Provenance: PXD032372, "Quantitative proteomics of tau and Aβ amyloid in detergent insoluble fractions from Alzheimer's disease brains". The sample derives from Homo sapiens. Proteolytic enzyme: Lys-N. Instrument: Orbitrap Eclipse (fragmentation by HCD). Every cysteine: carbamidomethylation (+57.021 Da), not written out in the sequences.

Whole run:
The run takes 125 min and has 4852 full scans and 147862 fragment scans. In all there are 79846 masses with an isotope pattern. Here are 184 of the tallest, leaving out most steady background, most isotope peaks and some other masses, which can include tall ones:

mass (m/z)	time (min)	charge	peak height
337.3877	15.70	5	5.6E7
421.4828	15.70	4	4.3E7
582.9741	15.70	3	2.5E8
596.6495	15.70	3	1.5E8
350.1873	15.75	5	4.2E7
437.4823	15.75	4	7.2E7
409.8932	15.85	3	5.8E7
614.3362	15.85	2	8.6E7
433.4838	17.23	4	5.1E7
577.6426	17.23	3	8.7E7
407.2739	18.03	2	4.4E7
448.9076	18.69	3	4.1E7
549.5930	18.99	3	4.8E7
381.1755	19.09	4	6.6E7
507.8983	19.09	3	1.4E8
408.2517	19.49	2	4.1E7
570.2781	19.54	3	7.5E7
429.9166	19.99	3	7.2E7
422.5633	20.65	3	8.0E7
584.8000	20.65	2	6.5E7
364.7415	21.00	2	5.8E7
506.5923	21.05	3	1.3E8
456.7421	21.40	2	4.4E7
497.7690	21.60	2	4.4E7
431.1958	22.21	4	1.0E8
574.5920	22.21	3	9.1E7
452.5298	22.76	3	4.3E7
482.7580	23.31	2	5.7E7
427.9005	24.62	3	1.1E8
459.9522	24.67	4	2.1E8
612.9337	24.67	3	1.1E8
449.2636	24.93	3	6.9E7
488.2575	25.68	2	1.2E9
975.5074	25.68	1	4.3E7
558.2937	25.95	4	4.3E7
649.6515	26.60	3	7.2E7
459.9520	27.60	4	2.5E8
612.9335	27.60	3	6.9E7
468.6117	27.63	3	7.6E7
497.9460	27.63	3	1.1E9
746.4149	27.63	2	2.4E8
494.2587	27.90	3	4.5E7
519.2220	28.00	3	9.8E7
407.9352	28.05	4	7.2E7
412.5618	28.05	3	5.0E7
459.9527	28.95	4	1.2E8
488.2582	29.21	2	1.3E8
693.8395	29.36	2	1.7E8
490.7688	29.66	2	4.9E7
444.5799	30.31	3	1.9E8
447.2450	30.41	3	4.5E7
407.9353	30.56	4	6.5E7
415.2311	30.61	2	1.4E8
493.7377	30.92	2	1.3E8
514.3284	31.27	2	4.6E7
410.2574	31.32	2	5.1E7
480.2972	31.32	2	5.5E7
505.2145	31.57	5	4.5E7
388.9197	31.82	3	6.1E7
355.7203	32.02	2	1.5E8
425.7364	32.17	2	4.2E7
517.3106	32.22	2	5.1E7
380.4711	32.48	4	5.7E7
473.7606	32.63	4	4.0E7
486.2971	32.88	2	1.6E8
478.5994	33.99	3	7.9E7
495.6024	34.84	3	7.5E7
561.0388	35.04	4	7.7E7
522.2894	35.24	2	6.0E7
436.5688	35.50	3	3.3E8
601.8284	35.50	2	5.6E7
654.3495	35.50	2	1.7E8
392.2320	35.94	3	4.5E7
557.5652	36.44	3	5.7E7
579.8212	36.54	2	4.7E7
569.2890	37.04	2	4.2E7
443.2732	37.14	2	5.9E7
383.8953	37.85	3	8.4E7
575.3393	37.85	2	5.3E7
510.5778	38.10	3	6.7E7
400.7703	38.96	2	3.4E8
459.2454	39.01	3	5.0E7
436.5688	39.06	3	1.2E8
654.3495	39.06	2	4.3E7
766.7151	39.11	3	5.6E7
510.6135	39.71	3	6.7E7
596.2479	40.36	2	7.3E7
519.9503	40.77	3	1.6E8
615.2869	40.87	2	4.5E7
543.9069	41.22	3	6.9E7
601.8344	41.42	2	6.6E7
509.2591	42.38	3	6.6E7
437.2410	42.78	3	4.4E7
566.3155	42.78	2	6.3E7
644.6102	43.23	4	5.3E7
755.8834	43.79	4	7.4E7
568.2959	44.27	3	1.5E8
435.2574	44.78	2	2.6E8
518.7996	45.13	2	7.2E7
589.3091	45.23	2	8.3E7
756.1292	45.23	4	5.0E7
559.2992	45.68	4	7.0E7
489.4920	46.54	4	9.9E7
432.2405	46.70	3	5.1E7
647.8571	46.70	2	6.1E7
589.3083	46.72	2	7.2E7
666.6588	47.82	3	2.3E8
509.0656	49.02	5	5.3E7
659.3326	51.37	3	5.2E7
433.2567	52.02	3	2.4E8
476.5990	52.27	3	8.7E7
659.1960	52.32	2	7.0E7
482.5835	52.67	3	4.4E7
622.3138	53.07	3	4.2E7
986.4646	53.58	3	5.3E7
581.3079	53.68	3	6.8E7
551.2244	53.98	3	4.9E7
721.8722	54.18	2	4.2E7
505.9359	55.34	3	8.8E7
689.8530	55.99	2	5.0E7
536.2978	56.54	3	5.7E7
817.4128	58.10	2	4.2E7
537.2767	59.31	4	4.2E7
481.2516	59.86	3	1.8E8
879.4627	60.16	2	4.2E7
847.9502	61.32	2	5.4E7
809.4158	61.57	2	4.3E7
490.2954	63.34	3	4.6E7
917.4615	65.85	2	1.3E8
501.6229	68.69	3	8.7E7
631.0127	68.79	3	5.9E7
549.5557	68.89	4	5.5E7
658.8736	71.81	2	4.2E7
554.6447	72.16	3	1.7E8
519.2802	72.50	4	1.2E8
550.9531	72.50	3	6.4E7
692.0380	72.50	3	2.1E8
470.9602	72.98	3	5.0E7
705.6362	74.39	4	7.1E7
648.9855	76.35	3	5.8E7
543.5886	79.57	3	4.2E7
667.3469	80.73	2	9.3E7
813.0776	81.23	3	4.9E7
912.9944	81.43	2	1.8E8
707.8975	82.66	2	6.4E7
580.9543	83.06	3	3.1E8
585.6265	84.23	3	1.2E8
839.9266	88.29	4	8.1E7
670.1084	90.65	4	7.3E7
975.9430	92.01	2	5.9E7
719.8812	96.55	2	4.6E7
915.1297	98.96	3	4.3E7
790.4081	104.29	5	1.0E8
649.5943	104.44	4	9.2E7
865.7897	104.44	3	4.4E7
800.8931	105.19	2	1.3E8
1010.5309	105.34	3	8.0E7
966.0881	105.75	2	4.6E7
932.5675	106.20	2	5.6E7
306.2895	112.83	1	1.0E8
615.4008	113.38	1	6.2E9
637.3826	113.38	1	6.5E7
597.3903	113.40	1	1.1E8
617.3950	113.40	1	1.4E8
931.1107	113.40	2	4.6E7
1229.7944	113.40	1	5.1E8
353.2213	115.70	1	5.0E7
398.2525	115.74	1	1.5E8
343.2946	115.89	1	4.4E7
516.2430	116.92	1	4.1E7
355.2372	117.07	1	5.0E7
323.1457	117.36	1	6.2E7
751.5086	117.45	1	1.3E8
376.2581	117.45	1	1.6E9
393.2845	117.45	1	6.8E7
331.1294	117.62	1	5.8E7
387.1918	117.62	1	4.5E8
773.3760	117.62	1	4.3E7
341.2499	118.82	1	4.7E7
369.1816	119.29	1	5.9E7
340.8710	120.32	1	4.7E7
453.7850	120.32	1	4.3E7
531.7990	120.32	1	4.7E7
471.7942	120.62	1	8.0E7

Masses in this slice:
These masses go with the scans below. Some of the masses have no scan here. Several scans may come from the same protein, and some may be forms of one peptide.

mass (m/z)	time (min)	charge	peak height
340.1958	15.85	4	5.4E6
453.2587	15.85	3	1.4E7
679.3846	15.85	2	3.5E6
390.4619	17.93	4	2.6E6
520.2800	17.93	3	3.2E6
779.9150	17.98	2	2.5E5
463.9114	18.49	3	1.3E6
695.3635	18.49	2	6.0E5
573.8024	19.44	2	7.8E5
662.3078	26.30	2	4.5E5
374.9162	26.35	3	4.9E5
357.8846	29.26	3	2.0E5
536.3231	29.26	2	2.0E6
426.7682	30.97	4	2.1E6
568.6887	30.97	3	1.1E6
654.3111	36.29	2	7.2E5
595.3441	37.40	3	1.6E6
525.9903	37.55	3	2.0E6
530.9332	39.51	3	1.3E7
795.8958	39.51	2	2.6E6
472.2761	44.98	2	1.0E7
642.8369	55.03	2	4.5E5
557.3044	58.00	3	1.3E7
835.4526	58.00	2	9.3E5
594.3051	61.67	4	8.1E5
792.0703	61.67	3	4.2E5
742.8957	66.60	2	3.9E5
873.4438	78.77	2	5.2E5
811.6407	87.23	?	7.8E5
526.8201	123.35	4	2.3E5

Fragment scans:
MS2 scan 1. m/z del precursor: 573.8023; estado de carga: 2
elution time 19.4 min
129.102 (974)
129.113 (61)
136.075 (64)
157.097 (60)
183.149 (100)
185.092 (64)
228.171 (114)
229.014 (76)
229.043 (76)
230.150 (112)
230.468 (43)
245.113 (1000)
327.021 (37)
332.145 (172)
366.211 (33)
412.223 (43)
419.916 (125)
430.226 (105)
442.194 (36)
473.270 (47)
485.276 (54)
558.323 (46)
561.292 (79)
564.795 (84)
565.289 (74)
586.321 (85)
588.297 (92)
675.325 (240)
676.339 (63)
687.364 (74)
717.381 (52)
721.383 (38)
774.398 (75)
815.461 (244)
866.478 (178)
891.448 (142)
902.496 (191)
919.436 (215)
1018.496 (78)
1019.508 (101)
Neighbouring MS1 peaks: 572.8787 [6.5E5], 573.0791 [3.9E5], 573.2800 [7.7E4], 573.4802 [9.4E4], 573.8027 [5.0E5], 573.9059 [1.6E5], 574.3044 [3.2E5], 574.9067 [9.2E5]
Suggested sequence: KVSDGVTKSPE - 0.99
Source protein: Microtubule-associated protein 2 (MAP2, P11137)
Annotation: y2 = 245.11; internal GV-CO = 129.10; b8 = 815.46; y9 = 919.44; b9 = 902.50; y3 = 332.15; b2 = 228.17; internal TK = 230.15; b4 = 430.23; b6 = 586.32; p-H2O(2+) = 564.80; y5 = 561.29; y10 = 1018.50; b7 = 687.36; p-NH3(2+) = 565.29; internal SP = 185.09; internal GV = 157.10; y7 = 717.38; a6 = 558.32; b4-H2O = 412.22

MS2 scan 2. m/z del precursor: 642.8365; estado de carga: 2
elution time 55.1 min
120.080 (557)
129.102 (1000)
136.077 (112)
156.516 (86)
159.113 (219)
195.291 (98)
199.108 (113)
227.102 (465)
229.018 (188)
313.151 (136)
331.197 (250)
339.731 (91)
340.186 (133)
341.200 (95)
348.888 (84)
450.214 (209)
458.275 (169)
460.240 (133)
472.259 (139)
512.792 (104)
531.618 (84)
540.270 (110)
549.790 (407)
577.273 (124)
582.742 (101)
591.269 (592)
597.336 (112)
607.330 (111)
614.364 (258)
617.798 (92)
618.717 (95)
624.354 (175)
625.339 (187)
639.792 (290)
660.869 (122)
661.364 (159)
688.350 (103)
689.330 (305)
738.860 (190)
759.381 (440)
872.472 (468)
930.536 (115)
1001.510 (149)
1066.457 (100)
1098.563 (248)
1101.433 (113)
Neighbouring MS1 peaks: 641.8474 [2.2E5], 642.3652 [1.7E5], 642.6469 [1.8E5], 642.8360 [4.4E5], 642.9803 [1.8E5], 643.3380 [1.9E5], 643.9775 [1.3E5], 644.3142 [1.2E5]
Suggested sequence: SVPEIAEVEPSK - 0.99
Source protein: Microtubule-associated protein 2 (MAP2, P11137)
Annotation: y1-H2O = 129.10; y8 = 872.47; y7 = 759.38; y10(2+) = 549.79; y3 = 331.20; y10 = 1098.56; a2 = 159.11; y9 = 1001.51; y4 = 460.24; internal PEI = 340.19; internal PEIAE = 540.27; y6 = 688.35

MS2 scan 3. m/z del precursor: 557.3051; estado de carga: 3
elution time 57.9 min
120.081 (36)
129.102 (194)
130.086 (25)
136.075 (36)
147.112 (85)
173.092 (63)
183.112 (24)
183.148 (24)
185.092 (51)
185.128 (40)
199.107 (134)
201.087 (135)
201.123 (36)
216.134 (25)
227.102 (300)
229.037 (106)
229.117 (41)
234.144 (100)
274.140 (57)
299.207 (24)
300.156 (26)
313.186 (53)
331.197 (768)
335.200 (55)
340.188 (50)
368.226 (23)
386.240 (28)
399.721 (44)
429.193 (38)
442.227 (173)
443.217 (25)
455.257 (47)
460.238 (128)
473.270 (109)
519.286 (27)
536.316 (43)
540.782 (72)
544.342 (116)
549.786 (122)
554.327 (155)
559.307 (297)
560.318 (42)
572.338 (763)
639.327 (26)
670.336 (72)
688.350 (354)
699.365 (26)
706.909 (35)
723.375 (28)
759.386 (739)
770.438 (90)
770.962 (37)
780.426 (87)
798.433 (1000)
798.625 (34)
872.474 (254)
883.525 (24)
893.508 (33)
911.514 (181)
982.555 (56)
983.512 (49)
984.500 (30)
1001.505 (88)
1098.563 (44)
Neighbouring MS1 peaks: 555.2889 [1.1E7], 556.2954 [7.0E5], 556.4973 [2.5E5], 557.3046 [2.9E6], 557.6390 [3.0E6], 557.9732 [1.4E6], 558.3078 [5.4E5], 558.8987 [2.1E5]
Against scan 2, this peptide measures about 385.24 Da heavier. Recurring here: scan 2's y3, y4, y6, y7, y8, y9, y10 and y10(2+).
Suggested sequence: KGLSSVPEIAEVEPSK - 0.99
Source protein: Microtubule-associated protein 2 (MAP2, P11137)
Annotation: b8 = 798.43; y3 = 331.20; b6 = 572.34; y7 = 759.39; y6 = 688.35; internal PE = 227.10; y5 = 559.31; y8 = 872.47; y1-H2O = 129.10; b9 = 911.51; y4-H2O = 442.23; b6-H2O = 554.33; internal AE = 201.09; internal PE-CO = 199.11; y4 = 460.24; y10(2+) = 549.79; a6 = 544.34; b5 = 473.27; y2 = 234.14; a8 = 770.44; y9 = 1001.51; b8-H2O = 780.43; y1 = 147.11; y10-H2O(2+) = 540.78; y6-H2O = 670.34; internal AE-CO = 173.09; internal SSV = 274.14; b10 = 982.56; b7(2+) = 335.20; y3-H2O = 313.19; internal PS = 185.09; internal PEI = 340.19; b5-H2O = 455.26; b8(2+) = 399.72; y10 = 1098.56; internal EV = 229.12; internal IA = 185.13; internal AEVE = 429.19; internal LS = 201.12; b9-H2O = 893.51; b4 = 386.24; internal AEV = 300.16; y4-NH3 = 443.22; y1-NH3 = 130.09; y2-H2O = 216.13; a9 = 883.53; b3 = 299.21; internal LS-H2O = 183.11; b4-H2O = 368.23

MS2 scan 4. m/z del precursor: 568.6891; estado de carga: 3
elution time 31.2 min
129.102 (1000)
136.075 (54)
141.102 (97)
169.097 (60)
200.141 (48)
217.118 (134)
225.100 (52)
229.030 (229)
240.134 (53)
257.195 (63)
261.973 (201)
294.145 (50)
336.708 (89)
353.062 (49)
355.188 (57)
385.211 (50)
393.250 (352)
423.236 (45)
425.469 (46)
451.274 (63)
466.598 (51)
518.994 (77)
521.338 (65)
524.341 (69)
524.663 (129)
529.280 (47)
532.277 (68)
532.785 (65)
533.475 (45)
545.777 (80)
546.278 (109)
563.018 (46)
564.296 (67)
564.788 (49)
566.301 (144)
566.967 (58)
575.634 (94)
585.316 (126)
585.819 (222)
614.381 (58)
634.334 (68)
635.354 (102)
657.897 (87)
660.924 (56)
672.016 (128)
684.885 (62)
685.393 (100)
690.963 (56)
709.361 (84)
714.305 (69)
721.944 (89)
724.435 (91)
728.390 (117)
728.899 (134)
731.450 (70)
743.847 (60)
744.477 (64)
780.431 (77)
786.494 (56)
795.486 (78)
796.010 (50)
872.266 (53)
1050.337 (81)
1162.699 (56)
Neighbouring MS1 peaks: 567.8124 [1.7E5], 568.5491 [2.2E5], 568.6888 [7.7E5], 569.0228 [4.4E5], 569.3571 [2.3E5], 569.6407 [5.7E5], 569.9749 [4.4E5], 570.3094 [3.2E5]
Suggested sequence: KKVAIIRTPPKSPATP - 0.60
Source protein: Microtubule-associated protein 2 (MAP2, P11137), if the peptide is right
Annotation: b2(2+) = 129.10; y2 = 217.12; y14(2+) = 724.44; b14(2+) = 744.48; b2 = 257.20; b15-NH3(2+) = 786.49; y4 = 385.21; p-NH3(3+) = 563.02

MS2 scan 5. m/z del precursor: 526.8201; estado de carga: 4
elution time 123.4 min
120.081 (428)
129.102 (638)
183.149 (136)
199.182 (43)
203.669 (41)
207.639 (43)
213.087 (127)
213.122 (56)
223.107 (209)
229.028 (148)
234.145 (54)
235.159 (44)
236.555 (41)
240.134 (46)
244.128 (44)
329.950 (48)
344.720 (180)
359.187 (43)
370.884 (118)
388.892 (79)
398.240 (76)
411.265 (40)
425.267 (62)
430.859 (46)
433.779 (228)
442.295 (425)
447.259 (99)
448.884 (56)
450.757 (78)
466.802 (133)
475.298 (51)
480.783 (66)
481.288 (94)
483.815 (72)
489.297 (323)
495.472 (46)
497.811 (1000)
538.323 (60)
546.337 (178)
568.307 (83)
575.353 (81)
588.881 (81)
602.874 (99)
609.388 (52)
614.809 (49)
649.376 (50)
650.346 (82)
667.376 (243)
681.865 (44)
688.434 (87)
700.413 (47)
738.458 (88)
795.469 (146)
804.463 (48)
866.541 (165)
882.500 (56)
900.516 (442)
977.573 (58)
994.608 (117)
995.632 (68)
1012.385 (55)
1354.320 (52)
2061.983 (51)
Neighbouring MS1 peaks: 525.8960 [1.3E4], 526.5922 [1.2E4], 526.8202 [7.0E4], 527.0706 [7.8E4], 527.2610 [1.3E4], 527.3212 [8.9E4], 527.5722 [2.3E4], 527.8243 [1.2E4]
Suggested sequence: KQLRLINQPLPDLKNVKS - 0.90
Source protein: Microtubule-associated protein 2 (MAP2, P11137)
Annotation: b8(2+) = 497.81; y8 = 900.52; b2-H2O(2+) = 120.08; b8-NH3(2+) = 489.30; internal PDLKNV = 667.38; b7(2+) = 433.78; y6(2+) = 344.72; b9(2+) = 546.34; b7 = 866.54; internal PD = 213.09; y10(3+) = 370.88; b8 = 994.61; b10(2+) = 602.87; y4 = 447.26; y6 = 688.43; internal PDLKN = 568.31; y5 = 575.35; y8(2+) = 450.76; b7-NH3(2+) = 425.27; b8-NH3 = 977.57; y8-H2O = 882.50; y2 = 234.15; b12-NH3(2+) = 700.41; b2-NH3 = 240.13

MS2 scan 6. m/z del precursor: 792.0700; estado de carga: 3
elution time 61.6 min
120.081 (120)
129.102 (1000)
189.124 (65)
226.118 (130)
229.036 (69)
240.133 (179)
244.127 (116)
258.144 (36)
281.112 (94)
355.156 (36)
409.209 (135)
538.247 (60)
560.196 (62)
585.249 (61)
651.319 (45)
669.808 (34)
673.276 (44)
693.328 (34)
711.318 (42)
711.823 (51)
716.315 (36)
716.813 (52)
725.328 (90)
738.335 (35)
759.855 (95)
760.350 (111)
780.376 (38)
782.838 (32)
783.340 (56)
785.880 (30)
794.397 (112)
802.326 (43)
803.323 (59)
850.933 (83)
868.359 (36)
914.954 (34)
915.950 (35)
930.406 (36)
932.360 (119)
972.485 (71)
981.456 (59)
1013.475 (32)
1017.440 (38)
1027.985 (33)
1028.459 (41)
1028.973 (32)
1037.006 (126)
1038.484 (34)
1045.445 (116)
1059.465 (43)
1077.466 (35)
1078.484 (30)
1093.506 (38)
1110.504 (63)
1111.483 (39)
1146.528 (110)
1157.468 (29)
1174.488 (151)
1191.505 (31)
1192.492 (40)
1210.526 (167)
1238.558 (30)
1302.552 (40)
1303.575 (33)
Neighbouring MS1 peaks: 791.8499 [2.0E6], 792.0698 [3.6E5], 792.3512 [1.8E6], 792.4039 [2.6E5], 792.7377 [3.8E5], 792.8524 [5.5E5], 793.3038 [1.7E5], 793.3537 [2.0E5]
Suggested sequence: KADEGKKETSPESSLIQDEIAV - 0.90
Source protein: Microtubule-associated protein 2 (MAP2, P11137)
Annotation: b19(2+) = 1037.01; b15(2+) = 794.40; b16(2+) = 850.93; b18(2+) = 972.49; y2 = 189.12; b17(2+) = 914.95; b19-H2O(2+) = 1027.99; b15-NH3(2+) = 785.88

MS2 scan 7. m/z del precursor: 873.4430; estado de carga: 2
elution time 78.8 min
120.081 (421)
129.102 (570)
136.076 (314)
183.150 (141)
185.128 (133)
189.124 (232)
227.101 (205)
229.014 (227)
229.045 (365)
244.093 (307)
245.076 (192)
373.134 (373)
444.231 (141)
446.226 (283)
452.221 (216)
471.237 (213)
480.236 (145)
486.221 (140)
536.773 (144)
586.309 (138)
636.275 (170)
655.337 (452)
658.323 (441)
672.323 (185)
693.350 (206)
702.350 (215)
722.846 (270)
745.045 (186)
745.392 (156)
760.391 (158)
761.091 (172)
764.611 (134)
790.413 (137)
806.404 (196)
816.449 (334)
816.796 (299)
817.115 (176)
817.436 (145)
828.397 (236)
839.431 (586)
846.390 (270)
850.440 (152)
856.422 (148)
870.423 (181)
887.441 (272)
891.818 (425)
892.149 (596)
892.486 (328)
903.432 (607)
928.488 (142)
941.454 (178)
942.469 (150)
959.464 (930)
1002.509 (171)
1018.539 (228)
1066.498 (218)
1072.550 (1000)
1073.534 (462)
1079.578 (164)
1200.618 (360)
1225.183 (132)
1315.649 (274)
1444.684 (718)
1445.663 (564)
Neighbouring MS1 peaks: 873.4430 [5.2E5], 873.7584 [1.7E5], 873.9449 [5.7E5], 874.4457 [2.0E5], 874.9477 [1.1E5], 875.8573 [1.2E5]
Compared with scan 6, the neutral mass is about 628.32 Da lighter. Recurring here: scan 6's y2. Shifted by that mass, divided by the ion's charge: scan 6's b15(2+) to 480.24 (b9(2+) here), b16(2+) to 536.77 (b10(2+) here), b18(2+) to 658.32 (b12(2+) here), b19(2+) to 722.85 (b13(2+) here).
Suggested sequence: KETSPESSLIQDEIAV - 0.99
Source protein: Microtubule-associated protein 2 (MAP2, P11137)
Annotation: b10 = 1072.55; b9 = 959.46; b13 = 1444.68; b12(2+) = 658.32; internal QDE = 373.13; b11 = 1200.62; b4 = 446.23; b12 = 1315.65; b13(2+) = 722.85; b8 = 846.39; y2 = 189.12; b9-H2O(2+) = 471.24; b15-NH3(2+) = 806.40; b6 = 672.32; b9-H2O = 941.45; b9(2+) = 480.24; b10(2+) = 536.77; internal IQDE = 486.22

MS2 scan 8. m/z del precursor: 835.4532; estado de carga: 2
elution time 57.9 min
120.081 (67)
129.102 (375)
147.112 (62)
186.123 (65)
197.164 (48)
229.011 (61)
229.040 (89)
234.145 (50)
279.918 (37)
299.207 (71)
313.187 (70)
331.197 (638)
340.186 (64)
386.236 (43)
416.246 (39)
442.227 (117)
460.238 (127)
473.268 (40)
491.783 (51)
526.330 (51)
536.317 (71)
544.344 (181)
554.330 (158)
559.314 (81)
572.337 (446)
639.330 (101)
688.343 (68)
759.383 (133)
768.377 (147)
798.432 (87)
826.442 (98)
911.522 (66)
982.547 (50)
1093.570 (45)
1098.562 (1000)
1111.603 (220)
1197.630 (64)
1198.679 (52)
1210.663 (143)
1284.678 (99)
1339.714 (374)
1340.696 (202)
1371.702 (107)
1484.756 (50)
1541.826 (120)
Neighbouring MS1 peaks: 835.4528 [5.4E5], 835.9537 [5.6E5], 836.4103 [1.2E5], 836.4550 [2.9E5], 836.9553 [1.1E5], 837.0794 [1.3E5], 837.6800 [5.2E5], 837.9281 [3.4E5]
The same neutral mass as scan 3, at another charge and at about the same time. Shared peaks include scan 3's y1, y2, y3, y4, y5, y6, y7 and y10.
Suggested sequence: KGLSSVPEIAEVEPSK - 0.99
Source protein: Microtubule-associated protein 2 (MAP2, P11137)
Annotation: y10 = 1098.56; y3 = 331.20; b6 = 572.34; y1-H2O = 129.10; b13 = 1339.71; b11 = 1111.60; a6 = 544.34; b6-H2O = 554.33; b12 = 1210.66; y7 = 759.38; y4 = 460.24; y15 = 1541.83; y4-H2O = 442.23; y13 = 1371.70; internal PEIAEV = 639.33; y12 = 1284.68; p-H2O(2+) = 826.44; b8 = 798.43; y5 = 559.31; b3 = 299.21; y3-H2O = 313.19; y6 = 688.34; b9 = 911.52; b2 = 186.12; internal PEI = 340.19; y11 = 1197.63; y1 = 147.11; b10(2+) = 491.78; y2 = 234.15; y14 = 1484.76; b10 = 982.55; b11-H2O = 1093.57; b4 = 386.24; b5 = 473.27

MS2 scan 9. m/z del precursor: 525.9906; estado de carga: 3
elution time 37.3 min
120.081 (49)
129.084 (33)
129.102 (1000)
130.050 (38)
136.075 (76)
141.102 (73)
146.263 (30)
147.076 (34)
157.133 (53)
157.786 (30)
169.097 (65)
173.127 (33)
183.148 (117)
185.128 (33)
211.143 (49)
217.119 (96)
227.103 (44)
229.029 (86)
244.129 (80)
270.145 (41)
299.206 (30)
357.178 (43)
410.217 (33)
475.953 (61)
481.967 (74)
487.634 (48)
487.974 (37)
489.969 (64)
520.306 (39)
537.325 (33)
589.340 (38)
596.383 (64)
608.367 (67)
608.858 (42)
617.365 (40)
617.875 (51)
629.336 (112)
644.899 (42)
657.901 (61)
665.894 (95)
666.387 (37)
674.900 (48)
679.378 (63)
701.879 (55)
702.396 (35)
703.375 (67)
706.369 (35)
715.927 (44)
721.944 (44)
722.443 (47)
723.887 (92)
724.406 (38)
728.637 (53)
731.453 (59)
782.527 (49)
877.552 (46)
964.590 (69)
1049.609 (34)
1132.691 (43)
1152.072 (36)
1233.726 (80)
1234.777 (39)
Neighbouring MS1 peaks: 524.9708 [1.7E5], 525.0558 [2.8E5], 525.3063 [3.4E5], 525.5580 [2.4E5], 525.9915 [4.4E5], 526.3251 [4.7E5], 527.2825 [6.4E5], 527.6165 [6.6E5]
Suggested sequence: KVAIIRTPPKSPATP - 0.90
Source protein: Microtubule-associated protein 2 (MAP2, P11137)
Annotation: y2 = 217.12; y13-H2O(2+) = 665.89; b3-H2O(2+) = 141.10; b11(2+) = 596.38; y7-H2O = 679.38; b2-NH3 = 211.14; b7 = 782.53; y13(2+) = 674.90; b14-NH3(2+) = 722.44; y14-NH3(2+) = 715.93; b14-H2O(2+) = 721.94; internal SPAT = 357.18; b12(2+) = 644.90; y3-H2O = 270.15; p-NH3(3+) = 520.31; y13-NH3(2+) = 666.39; b3 = 299.21

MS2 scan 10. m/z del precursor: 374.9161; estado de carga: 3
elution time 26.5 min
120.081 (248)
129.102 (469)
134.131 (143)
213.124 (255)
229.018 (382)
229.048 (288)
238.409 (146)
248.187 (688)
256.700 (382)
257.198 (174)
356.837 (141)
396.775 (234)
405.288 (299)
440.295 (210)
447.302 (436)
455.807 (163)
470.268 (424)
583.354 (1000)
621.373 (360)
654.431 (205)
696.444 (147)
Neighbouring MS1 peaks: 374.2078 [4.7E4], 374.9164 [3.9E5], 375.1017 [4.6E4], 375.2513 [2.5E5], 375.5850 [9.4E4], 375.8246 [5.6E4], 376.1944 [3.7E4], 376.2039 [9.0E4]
Suggested sequence: KKVAIIRTPP - 0.99
Source protein: Microtubule-associated protein 2 (MAP2, P11137)
Annotation: y5 = 583.35; b2(2+) = 129.10; b8-NH3(2+) = 447.30; y4 = 470.27; b7(2+) = 405.29; y2 = 213.12; b7-NH3(2+) = 396.78; b2 = 257.20; b8(2+) = 455.81; y6 = 696.44

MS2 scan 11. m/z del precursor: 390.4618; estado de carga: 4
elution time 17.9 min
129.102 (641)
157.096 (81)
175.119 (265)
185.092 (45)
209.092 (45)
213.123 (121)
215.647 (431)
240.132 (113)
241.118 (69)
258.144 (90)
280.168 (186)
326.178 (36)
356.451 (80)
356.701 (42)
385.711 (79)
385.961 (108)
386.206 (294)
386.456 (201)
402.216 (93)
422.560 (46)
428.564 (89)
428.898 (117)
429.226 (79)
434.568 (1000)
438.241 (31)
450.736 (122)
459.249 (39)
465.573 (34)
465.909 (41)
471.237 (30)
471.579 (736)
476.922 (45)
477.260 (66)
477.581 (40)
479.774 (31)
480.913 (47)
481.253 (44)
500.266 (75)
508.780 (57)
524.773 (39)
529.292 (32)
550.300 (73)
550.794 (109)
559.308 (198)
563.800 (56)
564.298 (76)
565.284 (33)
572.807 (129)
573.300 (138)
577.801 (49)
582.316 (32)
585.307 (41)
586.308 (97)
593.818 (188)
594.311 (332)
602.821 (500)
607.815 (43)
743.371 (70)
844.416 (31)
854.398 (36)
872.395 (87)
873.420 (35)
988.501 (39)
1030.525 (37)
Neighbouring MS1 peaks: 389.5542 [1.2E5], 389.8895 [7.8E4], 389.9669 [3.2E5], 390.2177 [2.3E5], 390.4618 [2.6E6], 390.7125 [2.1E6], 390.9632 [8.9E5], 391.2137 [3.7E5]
Suggested sequence: KEPSTVSRDEVRR - 0.99
Source protein: Microtubule-associated protein 2 (MAP2, P11137)
Annotation: y11(3+) = 434.57; y10(2+) = 602.82; y3(2+) = 215.65; y10-NH3(2+) = 594.31; p-NH3(4+) = 386.21; y1 = 175.12; p-NH3(4+) iso1 = 386.46; y9(2+) = 559.31; y10-H2O(2+) = 593.82; y4(2+) = 280.17; y7-NH3(2+) = 450.74; b2-H2O = 240.13; y9-NH3(2+) = 550.79; p-H2O(4+) = 385.96; y10(3+) = 402.22; b2 = 258.14; internal PS-CO = 157.10; y8-NH3(2+) = 500.27; y9-H2O(2+) = 550.30; b2-NH3 = 241.12; y8(2+) = 508.78; internal PS = 185.09; y12(3+) = 477.58; y7(2+) = 459.25; y11(4+) = 326.18

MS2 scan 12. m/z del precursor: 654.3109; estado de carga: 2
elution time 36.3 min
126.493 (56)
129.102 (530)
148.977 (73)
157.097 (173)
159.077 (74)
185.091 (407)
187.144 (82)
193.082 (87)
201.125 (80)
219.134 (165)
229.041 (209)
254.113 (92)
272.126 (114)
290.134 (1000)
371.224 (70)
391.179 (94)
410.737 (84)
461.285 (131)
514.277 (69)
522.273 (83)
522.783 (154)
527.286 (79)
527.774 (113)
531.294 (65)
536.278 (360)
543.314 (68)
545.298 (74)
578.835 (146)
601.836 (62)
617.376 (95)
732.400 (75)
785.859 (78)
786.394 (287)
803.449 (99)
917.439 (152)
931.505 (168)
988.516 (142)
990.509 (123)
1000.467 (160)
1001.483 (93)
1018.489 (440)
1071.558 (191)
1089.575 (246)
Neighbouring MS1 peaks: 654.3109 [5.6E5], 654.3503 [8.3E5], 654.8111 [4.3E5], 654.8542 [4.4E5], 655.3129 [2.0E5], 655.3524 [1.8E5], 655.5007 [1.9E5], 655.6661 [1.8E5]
Suggested sequence: KLEATQDMTPSS - 0.99
Source protein: Microtubule-associated protein 2 (MAP2, P11137)
Annotation: y3 = 290.13; b9 = 1018.49; b7 = 786.39; b9-H2O = 1000.47; b8 = 917.44; y3-H2O = 272.13; y4 = 391.18; y2 = 193.08; b3 = 371.22; b5 = 543.31
Probable second peptide in the scan: KGFKGVDAQGTLS (2+, m/z 654.35): y2 = 219.13; b4 = 461.29; b6 = 617.38; b7 = 732.40; b10 = 988.52

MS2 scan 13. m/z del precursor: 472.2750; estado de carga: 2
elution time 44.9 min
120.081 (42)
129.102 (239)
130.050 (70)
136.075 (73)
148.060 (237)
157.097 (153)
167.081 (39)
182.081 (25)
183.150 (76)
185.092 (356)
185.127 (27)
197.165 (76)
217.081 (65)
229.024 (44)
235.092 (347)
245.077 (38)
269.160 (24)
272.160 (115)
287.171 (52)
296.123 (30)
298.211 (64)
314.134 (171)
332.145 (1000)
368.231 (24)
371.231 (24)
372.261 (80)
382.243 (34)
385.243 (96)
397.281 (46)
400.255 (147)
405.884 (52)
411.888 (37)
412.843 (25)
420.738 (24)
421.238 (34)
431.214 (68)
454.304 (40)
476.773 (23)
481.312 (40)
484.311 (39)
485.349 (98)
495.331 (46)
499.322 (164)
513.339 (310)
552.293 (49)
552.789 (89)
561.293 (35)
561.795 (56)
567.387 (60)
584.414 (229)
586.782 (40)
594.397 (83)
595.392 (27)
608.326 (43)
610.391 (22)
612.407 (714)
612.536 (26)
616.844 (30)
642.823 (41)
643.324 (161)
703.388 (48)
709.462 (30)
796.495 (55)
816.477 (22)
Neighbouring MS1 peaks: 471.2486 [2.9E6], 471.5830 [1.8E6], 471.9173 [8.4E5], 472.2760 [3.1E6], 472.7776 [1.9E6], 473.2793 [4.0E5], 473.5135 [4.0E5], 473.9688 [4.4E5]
Suggested sequence: KSAILVPSE - 0.99
Source protein: Microtubule-associated protein 2 (MAP2, P11137)
Annotation: y3 = 332.15; b6 = 612.41; internal PS = 185.09; y2 = 235.09; b5 = 513.34; y1 = 148.06; a6 = 584.41; y3-H2O = 314.13; internal PS-CO = 157.10; b4 = 400.26; internal SAI = 272.16; internal SAIL = 385.24; b6-H2O = 594.40; a4 = 372.26; y1-H2O = 130.05; y4 = 431.21; y2-H2O = 217.08; internal AIL = 298.21; b8 = 796.50; b3 = 287.17; b5-H2O = 495.33; internal AILV = 397.28; internal PS-H2O = 167.08; b4-H2O = 382.24; b7 = 709.46; internal AI = 185.13; b3-H2O = 269.16

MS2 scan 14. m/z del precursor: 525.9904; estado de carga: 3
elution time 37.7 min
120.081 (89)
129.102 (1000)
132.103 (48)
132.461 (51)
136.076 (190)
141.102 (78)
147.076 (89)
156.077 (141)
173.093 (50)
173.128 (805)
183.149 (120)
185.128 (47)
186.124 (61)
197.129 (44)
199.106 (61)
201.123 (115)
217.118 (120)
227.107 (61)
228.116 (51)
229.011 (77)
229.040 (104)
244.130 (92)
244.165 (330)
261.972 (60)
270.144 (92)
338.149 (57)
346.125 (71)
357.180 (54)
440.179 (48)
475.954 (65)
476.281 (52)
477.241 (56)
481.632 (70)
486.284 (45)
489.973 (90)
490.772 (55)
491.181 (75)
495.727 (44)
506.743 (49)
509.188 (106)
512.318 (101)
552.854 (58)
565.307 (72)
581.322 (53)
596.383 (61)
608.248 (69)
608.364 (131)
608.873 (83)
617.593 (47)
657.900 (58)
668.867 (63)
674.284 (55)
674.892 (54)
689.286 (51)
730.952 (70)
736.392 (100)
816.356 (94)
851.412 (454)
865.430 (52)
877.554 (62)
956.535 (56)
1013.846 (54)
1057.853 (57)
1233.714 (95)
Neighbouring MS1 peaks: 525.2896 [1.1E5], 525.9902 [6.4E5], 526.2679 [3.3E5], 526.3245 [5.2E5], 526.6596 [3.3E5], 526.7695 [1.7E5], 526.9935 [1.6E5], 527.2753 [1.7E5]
The same precursor as scan 9 and at about the same time. Recurring here: that scan's b11(2+), y2 and y13(2+).
Suggested sequence: KVAIIRTPPKSPATP - 0.90
Source protein: Microtubule-associated protein 2 (MAP2, P11137)
Annotation: y2 = 217.12; y3-H2O = 270.14; b3-H2O(2+) = 141.10; b14(2+) = 730.95; y2-H2O = 199.11; b11(2+) = 596.38; y13(2+) = 674.89

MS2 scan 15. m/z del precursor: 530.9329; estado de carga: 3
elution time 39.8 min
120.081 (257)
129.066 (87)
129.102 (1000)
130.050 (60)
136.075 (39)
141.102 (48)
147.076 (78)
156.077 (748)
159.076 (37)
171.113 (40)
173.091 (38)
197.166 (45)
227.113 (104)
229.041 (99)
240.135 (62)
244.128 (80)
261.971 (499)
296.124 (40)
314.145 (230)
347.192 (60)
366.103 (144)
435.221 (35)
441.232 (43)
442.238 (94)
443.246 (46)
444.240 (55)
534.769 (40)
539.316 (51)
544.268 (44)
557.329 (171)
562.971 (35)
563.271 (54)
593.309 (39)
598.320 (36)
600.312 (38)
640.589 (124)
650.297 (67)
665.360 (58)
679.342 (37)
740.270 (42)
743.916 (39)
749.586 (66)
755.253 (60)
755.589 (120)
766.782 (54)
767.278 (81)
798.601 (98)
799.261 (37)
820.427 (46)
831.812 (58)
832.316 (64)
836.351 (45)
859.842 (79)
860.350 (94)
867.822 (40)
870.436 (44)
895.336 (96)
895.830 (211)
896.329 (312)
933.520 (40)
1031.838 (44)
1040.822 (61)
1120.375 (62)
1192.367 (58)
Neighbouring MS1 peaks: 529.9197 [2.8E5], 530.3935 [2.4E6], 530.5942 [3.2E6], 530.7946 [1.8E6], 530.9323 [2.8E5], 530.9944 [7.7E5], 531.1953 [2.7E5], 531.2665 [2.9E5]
Suggested sequence: KDLSIPTDASSEKAE - 0.90
Source protein: Microtubule-associated protein 2 (MAP2, P11137)
Annotation: b5 = 557.33; b2 = 244.13; y6 = 650.30; y3 = 347.19; y1-H2O = 130.05; b4 = 444.24; y5 = 563.27; b5-H2O = 539.32; y8 = 836.35

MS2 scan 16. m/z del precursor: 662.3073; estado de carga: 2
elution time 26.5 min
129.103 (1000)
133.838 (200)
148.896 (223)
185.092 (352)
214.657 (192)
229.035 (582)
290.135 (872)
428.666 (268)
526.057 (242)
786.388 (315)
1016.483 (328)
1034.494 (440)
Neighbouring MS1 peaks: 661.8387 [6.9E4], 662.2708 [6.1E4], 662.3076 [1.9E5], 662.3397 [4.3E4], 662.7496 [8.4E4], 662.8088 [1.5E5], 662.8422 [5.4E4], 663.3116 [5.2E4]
Relative to scan 12, this peptide measures about 15.99 Da heavier. Recurring here: that scan's b7 and y3. Shifted by that mass: that scan's b9 to 1034.49.
Suggested sequence: KLEATQDM(ox)TPSS - 0.60
Source protein: Microtubule-associated protein 2 (MAP2, P11137), if the peptide is right
Annotation: y3 = 290.14; b9 = 1034.49; b9-H2O = 1016.48; b7 = 786.39

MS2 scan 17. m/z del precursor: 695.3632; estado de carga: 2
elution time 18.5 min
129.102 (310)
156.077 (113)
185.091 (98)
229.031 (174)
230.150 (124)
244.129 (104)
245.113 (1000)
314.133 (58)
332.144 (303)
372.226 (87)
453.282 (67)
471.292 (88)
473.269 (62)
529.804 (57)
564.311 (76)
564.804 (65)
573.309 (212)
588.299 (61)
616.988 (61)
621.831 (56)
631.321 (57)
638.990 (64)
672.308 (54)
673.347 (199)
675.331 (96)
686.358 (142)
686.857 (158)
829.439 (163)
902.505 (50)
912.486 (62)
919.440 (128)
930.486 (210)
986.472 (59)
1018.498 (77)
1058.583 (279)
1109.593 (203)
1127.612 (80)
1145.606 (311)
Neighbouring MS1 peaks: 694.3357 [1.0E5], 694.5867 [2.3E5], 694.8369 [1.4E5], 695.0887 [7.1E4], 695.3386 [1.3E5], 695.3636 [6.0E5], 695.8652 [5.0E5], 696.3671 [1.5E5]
Relative to scan 1, the neutral mass is about 243.12 Da heavier. The peaks in common include that scan's y2, y3, y9 and y10. Moved by the same mass: scan 1's b2 to 471.29 (b4 here), b4 to 673.35 (b6 here), b6 to 829.44 (b8 here), b7 to 930.49 (b9 here), b8 to 1058.58 (b10 here).
Suggested sequence: KDKVSDGVTKSPE - 0.99
Source protein: Microtubule-associated protein 2 (MAP2, P11137)
Annotation: y2 = 245.11; b11 = 1145.61; y3 = 332.14; b10 = 1058.58; b11(2+) = 573.31; b9 = 930.49; b6 = 673.35; b8 = 829.44; p-NH3(2+) = 686.86; p-H2O(2+) = 686.36; y9 = 919.44; internal TK = 230.15; b2 = 244.13; internal SP = 185.09; b4 = 471.29; b3 = 372.23; b11-H2O = 1127.61; y10 = 1018.50; b11-H2O(2+) = 564.31; b4-H2O = 453.28; b11-NH3(2+) = 564.80; b9-H2O = 912.49; y3-H2O = 314.13; b10(2+) = 529.80; y12(2+) = 631.32; b12(2+) = 621.83

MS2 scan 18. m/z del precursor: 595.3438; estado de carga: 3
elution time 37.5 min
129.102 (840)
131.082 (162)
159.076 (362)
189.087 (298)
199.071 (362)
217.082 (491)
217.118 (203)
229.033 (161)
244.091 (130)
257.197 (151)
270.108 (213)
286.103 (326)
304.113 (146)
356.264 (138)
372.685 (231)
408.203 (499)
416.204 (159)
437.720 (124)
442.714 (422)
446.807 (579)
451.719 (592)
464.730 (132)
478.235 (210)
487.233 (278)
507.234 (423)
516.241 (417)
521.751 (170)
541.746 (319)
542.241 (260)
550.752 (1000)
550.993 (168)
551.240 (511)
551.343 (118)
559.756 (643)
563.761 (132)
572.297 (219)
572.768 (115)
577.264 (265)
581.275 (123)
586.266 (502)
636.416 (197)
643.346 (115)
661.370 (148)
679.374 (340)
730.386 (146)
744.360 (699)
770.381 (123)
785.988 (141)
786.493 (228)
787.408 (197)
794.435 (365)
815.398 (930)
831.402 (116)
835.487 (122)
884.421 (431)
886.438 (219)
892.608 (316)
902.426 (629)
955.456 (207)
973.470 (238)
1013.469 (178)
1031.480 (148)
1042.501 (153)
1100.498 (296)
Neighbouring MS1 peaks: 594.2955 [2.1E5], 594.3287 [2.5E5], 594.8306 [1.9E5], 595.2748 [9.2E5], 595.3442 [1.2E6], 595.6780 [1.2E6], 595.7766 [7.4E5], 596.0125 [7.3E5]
Suggested sequence: KKVAIIRT(ph)PPKSPATP - 0.30
Source protein: Microtubule-associated protein 2 (MAP2, P11137), if the peptide is right
Annotation: b2(2+) = 129.10; b8-H3PO4(2+) = 446.81; y8 = 794.44; y12(2+) = 679.37; b8-H3PO4 = 892.61; b15-H3PO4(2+) iso1 = 786.49; y2 = 217.12; b2 = 257.20; b15-H3PO4(2+) = 785.99; b3 = 356.26

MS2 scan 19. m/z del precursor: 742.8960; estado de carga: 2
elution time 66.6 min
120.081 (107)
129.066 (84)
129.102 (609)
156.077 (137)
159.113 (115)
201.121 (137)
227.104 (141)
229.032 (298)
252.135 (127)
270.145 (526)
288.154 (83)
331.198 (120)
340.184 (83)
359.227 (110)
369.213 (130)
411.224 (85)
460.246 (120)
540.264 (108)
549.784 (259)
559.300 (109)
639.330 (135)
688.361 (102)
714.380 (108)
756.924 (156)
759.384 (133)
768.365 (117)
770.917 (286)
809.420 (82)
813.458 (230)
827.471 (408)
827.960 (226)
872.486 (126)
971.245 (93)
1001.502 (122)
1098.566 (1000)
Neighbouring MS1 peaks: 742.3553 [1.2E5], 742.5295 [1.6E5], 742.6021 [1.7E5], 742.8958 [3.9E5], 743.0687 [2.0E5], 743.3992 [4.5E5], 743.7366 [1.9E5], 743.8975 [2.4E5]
Relative to scan 8, this peptide measures about 185.11 Da lighter. Recurring here: that scan's y3, y4, y5, y7 and y10. Moved by the same mass: scan 8's b4 to 201.12 (b2 here), b5 to 288.15 (b3 here).
Suggested sequence: LSSVPEIAEVEPSK - 0.99
Source protein: Microtubule-associated protein 2 (MAP2, P11137)
Annotation: y10 = 1098.57; y1-H2O = 129.10; b3-H2O = 270.15; y10(2+) = 549.78; internal PE = 227.10; b2 = 201.12; internal PEIAEV = 639.33; y7 = 759.38; b4-H2O = 369.21; y8 = 872.49; y9 = 1001.50; y3 = 331.20; y4 = 460.25; y5 = 559.30; internal PEIAE = 540.26; y6 = 688.36; internal PEIA = 411.22; internal PEI = 340.18; b3 = 288.15

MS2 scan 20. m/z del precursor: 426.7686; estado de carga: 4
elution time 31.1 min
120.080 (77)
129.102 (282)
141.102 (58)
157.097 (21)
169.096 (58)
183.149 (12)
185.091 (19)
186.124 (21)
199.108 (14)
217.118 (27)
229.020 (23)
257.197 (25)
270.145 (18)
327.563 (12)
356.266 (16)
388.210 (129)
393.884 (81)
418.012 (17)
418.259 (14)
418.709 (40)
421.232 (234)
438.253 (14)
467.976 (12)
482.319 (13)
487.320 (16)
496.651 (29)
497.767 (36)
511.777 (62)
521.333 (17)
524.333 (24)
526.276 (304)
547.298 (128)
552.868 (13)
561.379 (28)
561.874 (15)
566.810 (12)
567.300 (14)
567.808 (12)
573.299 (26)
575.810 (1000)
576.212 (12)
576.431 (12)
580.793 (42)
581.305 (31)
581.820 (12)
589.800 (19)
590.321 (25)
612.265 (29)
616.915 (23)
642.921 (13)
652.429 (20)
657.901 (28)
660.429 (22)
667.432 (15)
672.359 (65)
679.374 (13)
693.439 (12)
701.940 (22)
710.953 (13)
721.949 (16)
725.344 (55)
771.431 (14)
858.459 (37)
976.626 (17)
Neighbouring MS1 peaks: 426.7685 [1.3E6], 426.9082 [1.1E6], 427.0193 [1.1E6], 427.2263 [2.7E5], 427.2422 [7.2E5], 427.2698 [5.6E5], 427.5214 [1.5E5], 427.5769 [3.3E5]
Suggested sequence: KKVAIIRTPPKSPATP - 0.90
Source protein: Microtubule-associated protein 2 (MAP2, P11137)
Annotation: b2(2+) = 129.10; b14(3+) = 496.65; y2 = 217.12; b2 = 257.20; b11(2+) = 616.92; b12(2+) = 660.43; y3-H2O = 270.15; b3 = 356.27; y2-H2O = 199.11; b10(2+) = 552.87; y7-H2O = 679.37

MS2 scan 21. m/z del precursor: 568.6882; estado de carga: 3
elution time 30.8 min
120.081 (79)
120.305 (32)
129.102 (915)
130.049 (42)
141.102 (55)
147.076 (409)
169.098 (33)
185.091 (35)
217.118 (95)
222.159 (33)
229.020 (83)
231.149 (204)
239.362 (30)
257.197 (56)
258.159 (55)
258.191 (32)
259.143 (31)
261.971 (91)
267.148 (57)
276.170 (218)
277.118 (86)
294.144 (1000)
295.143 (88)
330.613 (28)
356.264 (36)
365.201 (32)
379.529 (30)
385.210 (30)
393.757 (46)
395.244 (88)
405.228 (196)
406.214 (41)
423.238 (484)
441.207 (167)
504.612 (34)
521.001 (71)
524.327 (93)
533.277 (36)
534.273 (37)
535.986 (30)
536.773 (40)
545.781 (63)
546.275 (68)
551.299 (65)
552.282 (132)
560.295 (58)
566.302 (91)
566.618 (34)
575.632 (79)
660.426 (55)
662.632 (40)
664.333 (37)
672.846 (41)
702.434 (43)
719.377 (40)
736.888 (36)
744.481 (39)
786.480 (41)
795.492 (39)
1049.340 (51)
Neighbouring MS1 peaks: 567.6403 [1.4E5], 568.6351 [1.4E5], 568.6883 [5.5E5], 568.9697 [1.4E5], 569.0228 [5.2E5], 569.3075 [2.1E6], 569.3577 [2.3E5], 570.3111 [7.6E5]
Same neutral mass as scan 20, at another charge and at about the same time. The peaks in common include scan 20's b2, b2(2+), b3, b12(2+) and y2.
Suggested sequence: KKVAIIRTPPKSPATP - 0.90
Source protein: Microtubule-associated protein 2 (MAP2, P11137)
Annotation: b2(2+) = 129.10; y2 = 217.12; b2 = 257.20; b12(2+) = 660.43; b15-NH3(2+) = 786.48; b14(2+) = 744.48; b3 = 356.26; y4 = 385.21

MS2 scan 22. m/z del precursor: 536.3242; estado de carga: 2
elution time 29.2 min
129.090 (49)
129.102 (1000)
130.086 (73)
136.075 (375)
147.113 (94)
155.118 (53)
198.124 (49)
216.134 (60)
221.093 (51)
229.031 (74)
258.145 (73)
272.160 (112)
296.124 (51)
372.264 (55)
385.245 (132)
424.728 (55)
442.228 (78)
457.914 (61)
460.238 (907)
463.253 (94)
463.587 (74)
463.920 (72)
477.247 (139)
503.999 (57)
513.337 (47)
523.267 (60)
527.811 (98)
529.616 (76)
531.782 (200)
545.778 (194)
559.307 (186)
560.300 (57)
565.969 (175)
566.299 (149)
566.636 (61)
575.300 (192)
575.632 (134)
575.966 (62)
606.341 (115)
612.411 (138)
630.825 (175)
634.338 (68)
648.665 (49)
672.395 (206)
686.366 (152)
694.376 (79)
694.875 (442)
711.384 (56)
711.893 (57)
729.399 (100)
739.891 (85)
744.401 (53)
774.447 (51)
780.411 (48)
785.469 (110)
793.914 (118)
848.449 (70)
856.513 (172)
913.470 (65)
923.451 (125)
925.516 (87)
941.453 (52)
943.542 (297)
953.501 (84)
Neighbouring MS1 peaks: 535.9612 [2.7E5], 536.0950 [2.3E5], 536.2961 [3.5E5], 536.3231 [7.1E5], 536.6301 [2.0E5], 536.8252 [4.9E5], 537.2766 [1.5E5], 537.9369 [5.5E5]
Relative to scan 13, this peptide measures about 128.10 Da heavier. Shared peaks include that scan's b5 and b6. Shifted by that mass: scan 13's y3 to 460.24 (y4 here), y4 to 559.31 (y5 here).
Suggested sequence: KSAILVPSEK - 0.99
Source protein: Microtubule-associated protein 2 (MAP2, P11137)
Annotation: y1-H2O = 129.10; y4 = 460.24; y9 = 943.54; y6 = 672.40; y5 = 559.31; y8 = 856.51; b6 = 612.41; internal SAIL = 385.25; internal SAI = 272.16; y7 = 785.47; p-NH3(2+) = 527.81; y1 = 147.11; y4-H2O = 442.23; y2-H2O = 258.15; y1-NH3 = 130.09; b2 = 216.13; b2-H2O = 198.12; b5 = 513.34

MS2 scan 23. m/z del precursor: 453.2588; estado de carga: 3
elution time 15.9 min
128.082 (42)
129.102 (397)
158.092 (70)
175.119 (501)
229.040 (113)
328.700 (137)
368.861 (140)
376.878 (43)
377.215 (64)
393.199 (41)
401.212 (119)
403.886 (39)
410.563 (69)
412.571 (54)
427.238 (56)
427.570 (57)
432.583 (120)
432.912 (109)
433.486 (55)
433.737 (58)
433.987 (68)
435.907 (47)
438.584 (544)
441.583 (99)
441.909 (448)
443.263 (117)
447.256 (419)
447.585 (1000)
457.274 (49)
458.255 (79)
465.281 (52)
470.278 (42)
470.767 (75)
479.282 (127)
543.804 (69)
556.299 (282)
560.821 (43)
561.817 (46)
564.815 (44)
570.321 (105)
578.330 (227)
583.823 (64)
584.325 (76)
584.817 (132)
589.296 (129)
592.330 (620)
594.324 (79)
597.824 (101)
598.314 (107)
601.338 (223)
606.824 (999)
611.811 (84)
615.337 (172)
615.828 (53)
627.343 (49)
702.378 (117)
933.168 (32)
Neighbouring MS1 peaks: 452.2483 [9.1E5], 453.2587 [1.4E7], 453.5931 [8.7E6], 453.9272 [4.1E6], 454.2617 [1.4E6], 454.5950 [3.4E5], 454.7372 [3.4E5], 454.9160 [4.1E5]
Suggested sequence: KTGRGRISTPER - 0.99
Source protein: Microtubule-associated protein 2 (MAP2, P11137)
Annotation: p-NH3(3+) = 447.59; y11-NH3(2+) = 606.82; b11(2+) = 592.33; y1 = 175.12; p-H2O(3+) = 447.26; y10-NH3(2+) = 556.30; y11(2+) = 615.34; b6(2+) = 328.70; y5 = 589.30; b9(2+) = 479.28; y3 = 401.21; y6 = 702.38; y8(2+) = 458.26; b11-NH3(2+) iso1 = 584.33; b9-NH3(2+) = 470.77; y1-NH3 = 158.09; y11(3+) = 410.56; b11-NH3(2+) = 583.82; y10(2+) = 564.82; y10(3+) = 376.88; b9-H2O(2+) = 470.28

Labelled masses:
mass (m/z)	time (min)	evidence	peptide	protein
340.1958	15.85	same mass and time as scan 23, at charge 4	KTGRGRISTPER	MAP2
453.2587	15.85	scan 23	KTGRGRISTPER	MAP2
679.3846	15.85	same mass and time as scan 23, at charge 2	KTGRGRISTPER	MAP2
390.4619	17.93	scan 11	KEPSTVSRDEVRR	MAP2
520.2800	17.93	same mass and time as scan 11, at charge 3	KEPSTVSRDEVRR	MAP2
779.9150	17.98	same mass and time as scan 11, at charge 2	KEPSTVSRDEVRR	MAP2
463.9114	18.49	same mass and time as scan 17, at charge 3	KDKVSDGVTKSPE	MAP2
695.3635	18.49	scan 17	KDKVSDGVTKSPE	MAP2
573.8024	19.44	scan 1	KVSDGVTKSPE	MAP2
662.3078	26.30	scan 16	KLEATQDM(ox)TPSS (uncertain)	MAP2, if the peptide is right
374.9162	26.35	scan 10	KKVAIIRTPP	MAP2
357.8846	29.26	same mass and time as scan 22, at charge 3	KSAILVPSEK	MAP2
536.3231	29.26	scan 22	KSAILVPSEK	MAP2
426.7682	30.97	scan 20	KKVAIIRTPPKSPATP	MAP2
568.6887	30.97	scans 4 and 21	KKVAIIRTPPKSPATP	MAP2
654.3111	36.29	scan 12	KLEATQDMTPSS	MAP2
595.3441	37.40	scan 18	KKVAIIRT(ph)PPKSPATP (only a guess)	MAP2, if the peptide is right
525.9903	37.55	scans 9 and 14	KVAIIRTPPKSPATP	MAP2
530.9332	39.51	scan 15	KDLSIPTDASSEKAE	MAP2
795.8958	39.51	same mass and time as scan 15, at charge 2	KDLSIPTDASSEKAE	MAP2
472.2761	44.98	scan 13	KSAILVPSE	MAP2
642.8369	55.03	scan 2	SVPEIAEVEPSK	MAP2
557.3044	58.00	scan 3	KGLSSVPEIAEVEPSK	MAP2
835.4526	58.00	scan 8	KGLSSVPEIAEVEPSK	MAP2
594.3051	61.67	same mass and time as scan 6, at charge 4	KADEGKKETSPESSLIQDEIAV	MAP2
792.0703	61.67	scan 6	KADEGKKETSPESSLIQDEIAV	MAP2
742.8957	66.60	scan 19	LSSVPEIAEVEPSK	MAP2
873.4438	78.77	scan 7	KETSPESSLIQDEIAV	MAP2
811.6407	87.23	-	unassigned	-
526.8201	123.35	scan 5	KQLRLINQPLPDLKNVKS	MAP2

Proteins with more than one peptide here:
- Scans 1, 2, 3, 5, 6, 7, 8, 9, 10, 11, 12, 13, 14, 15, 17, 19, 20, 21, 22 and 23: 17 peptides of Microtubule-associated protein 2 (MAP2, P11137). These scans cover residues 1002-1032, 1071-1082, 1146-1167, 1432-1443, 1448-1460, 1524-1536 and 1633-1675 of its 1827 residues. Scans 4, 16 and 18 may belong here too.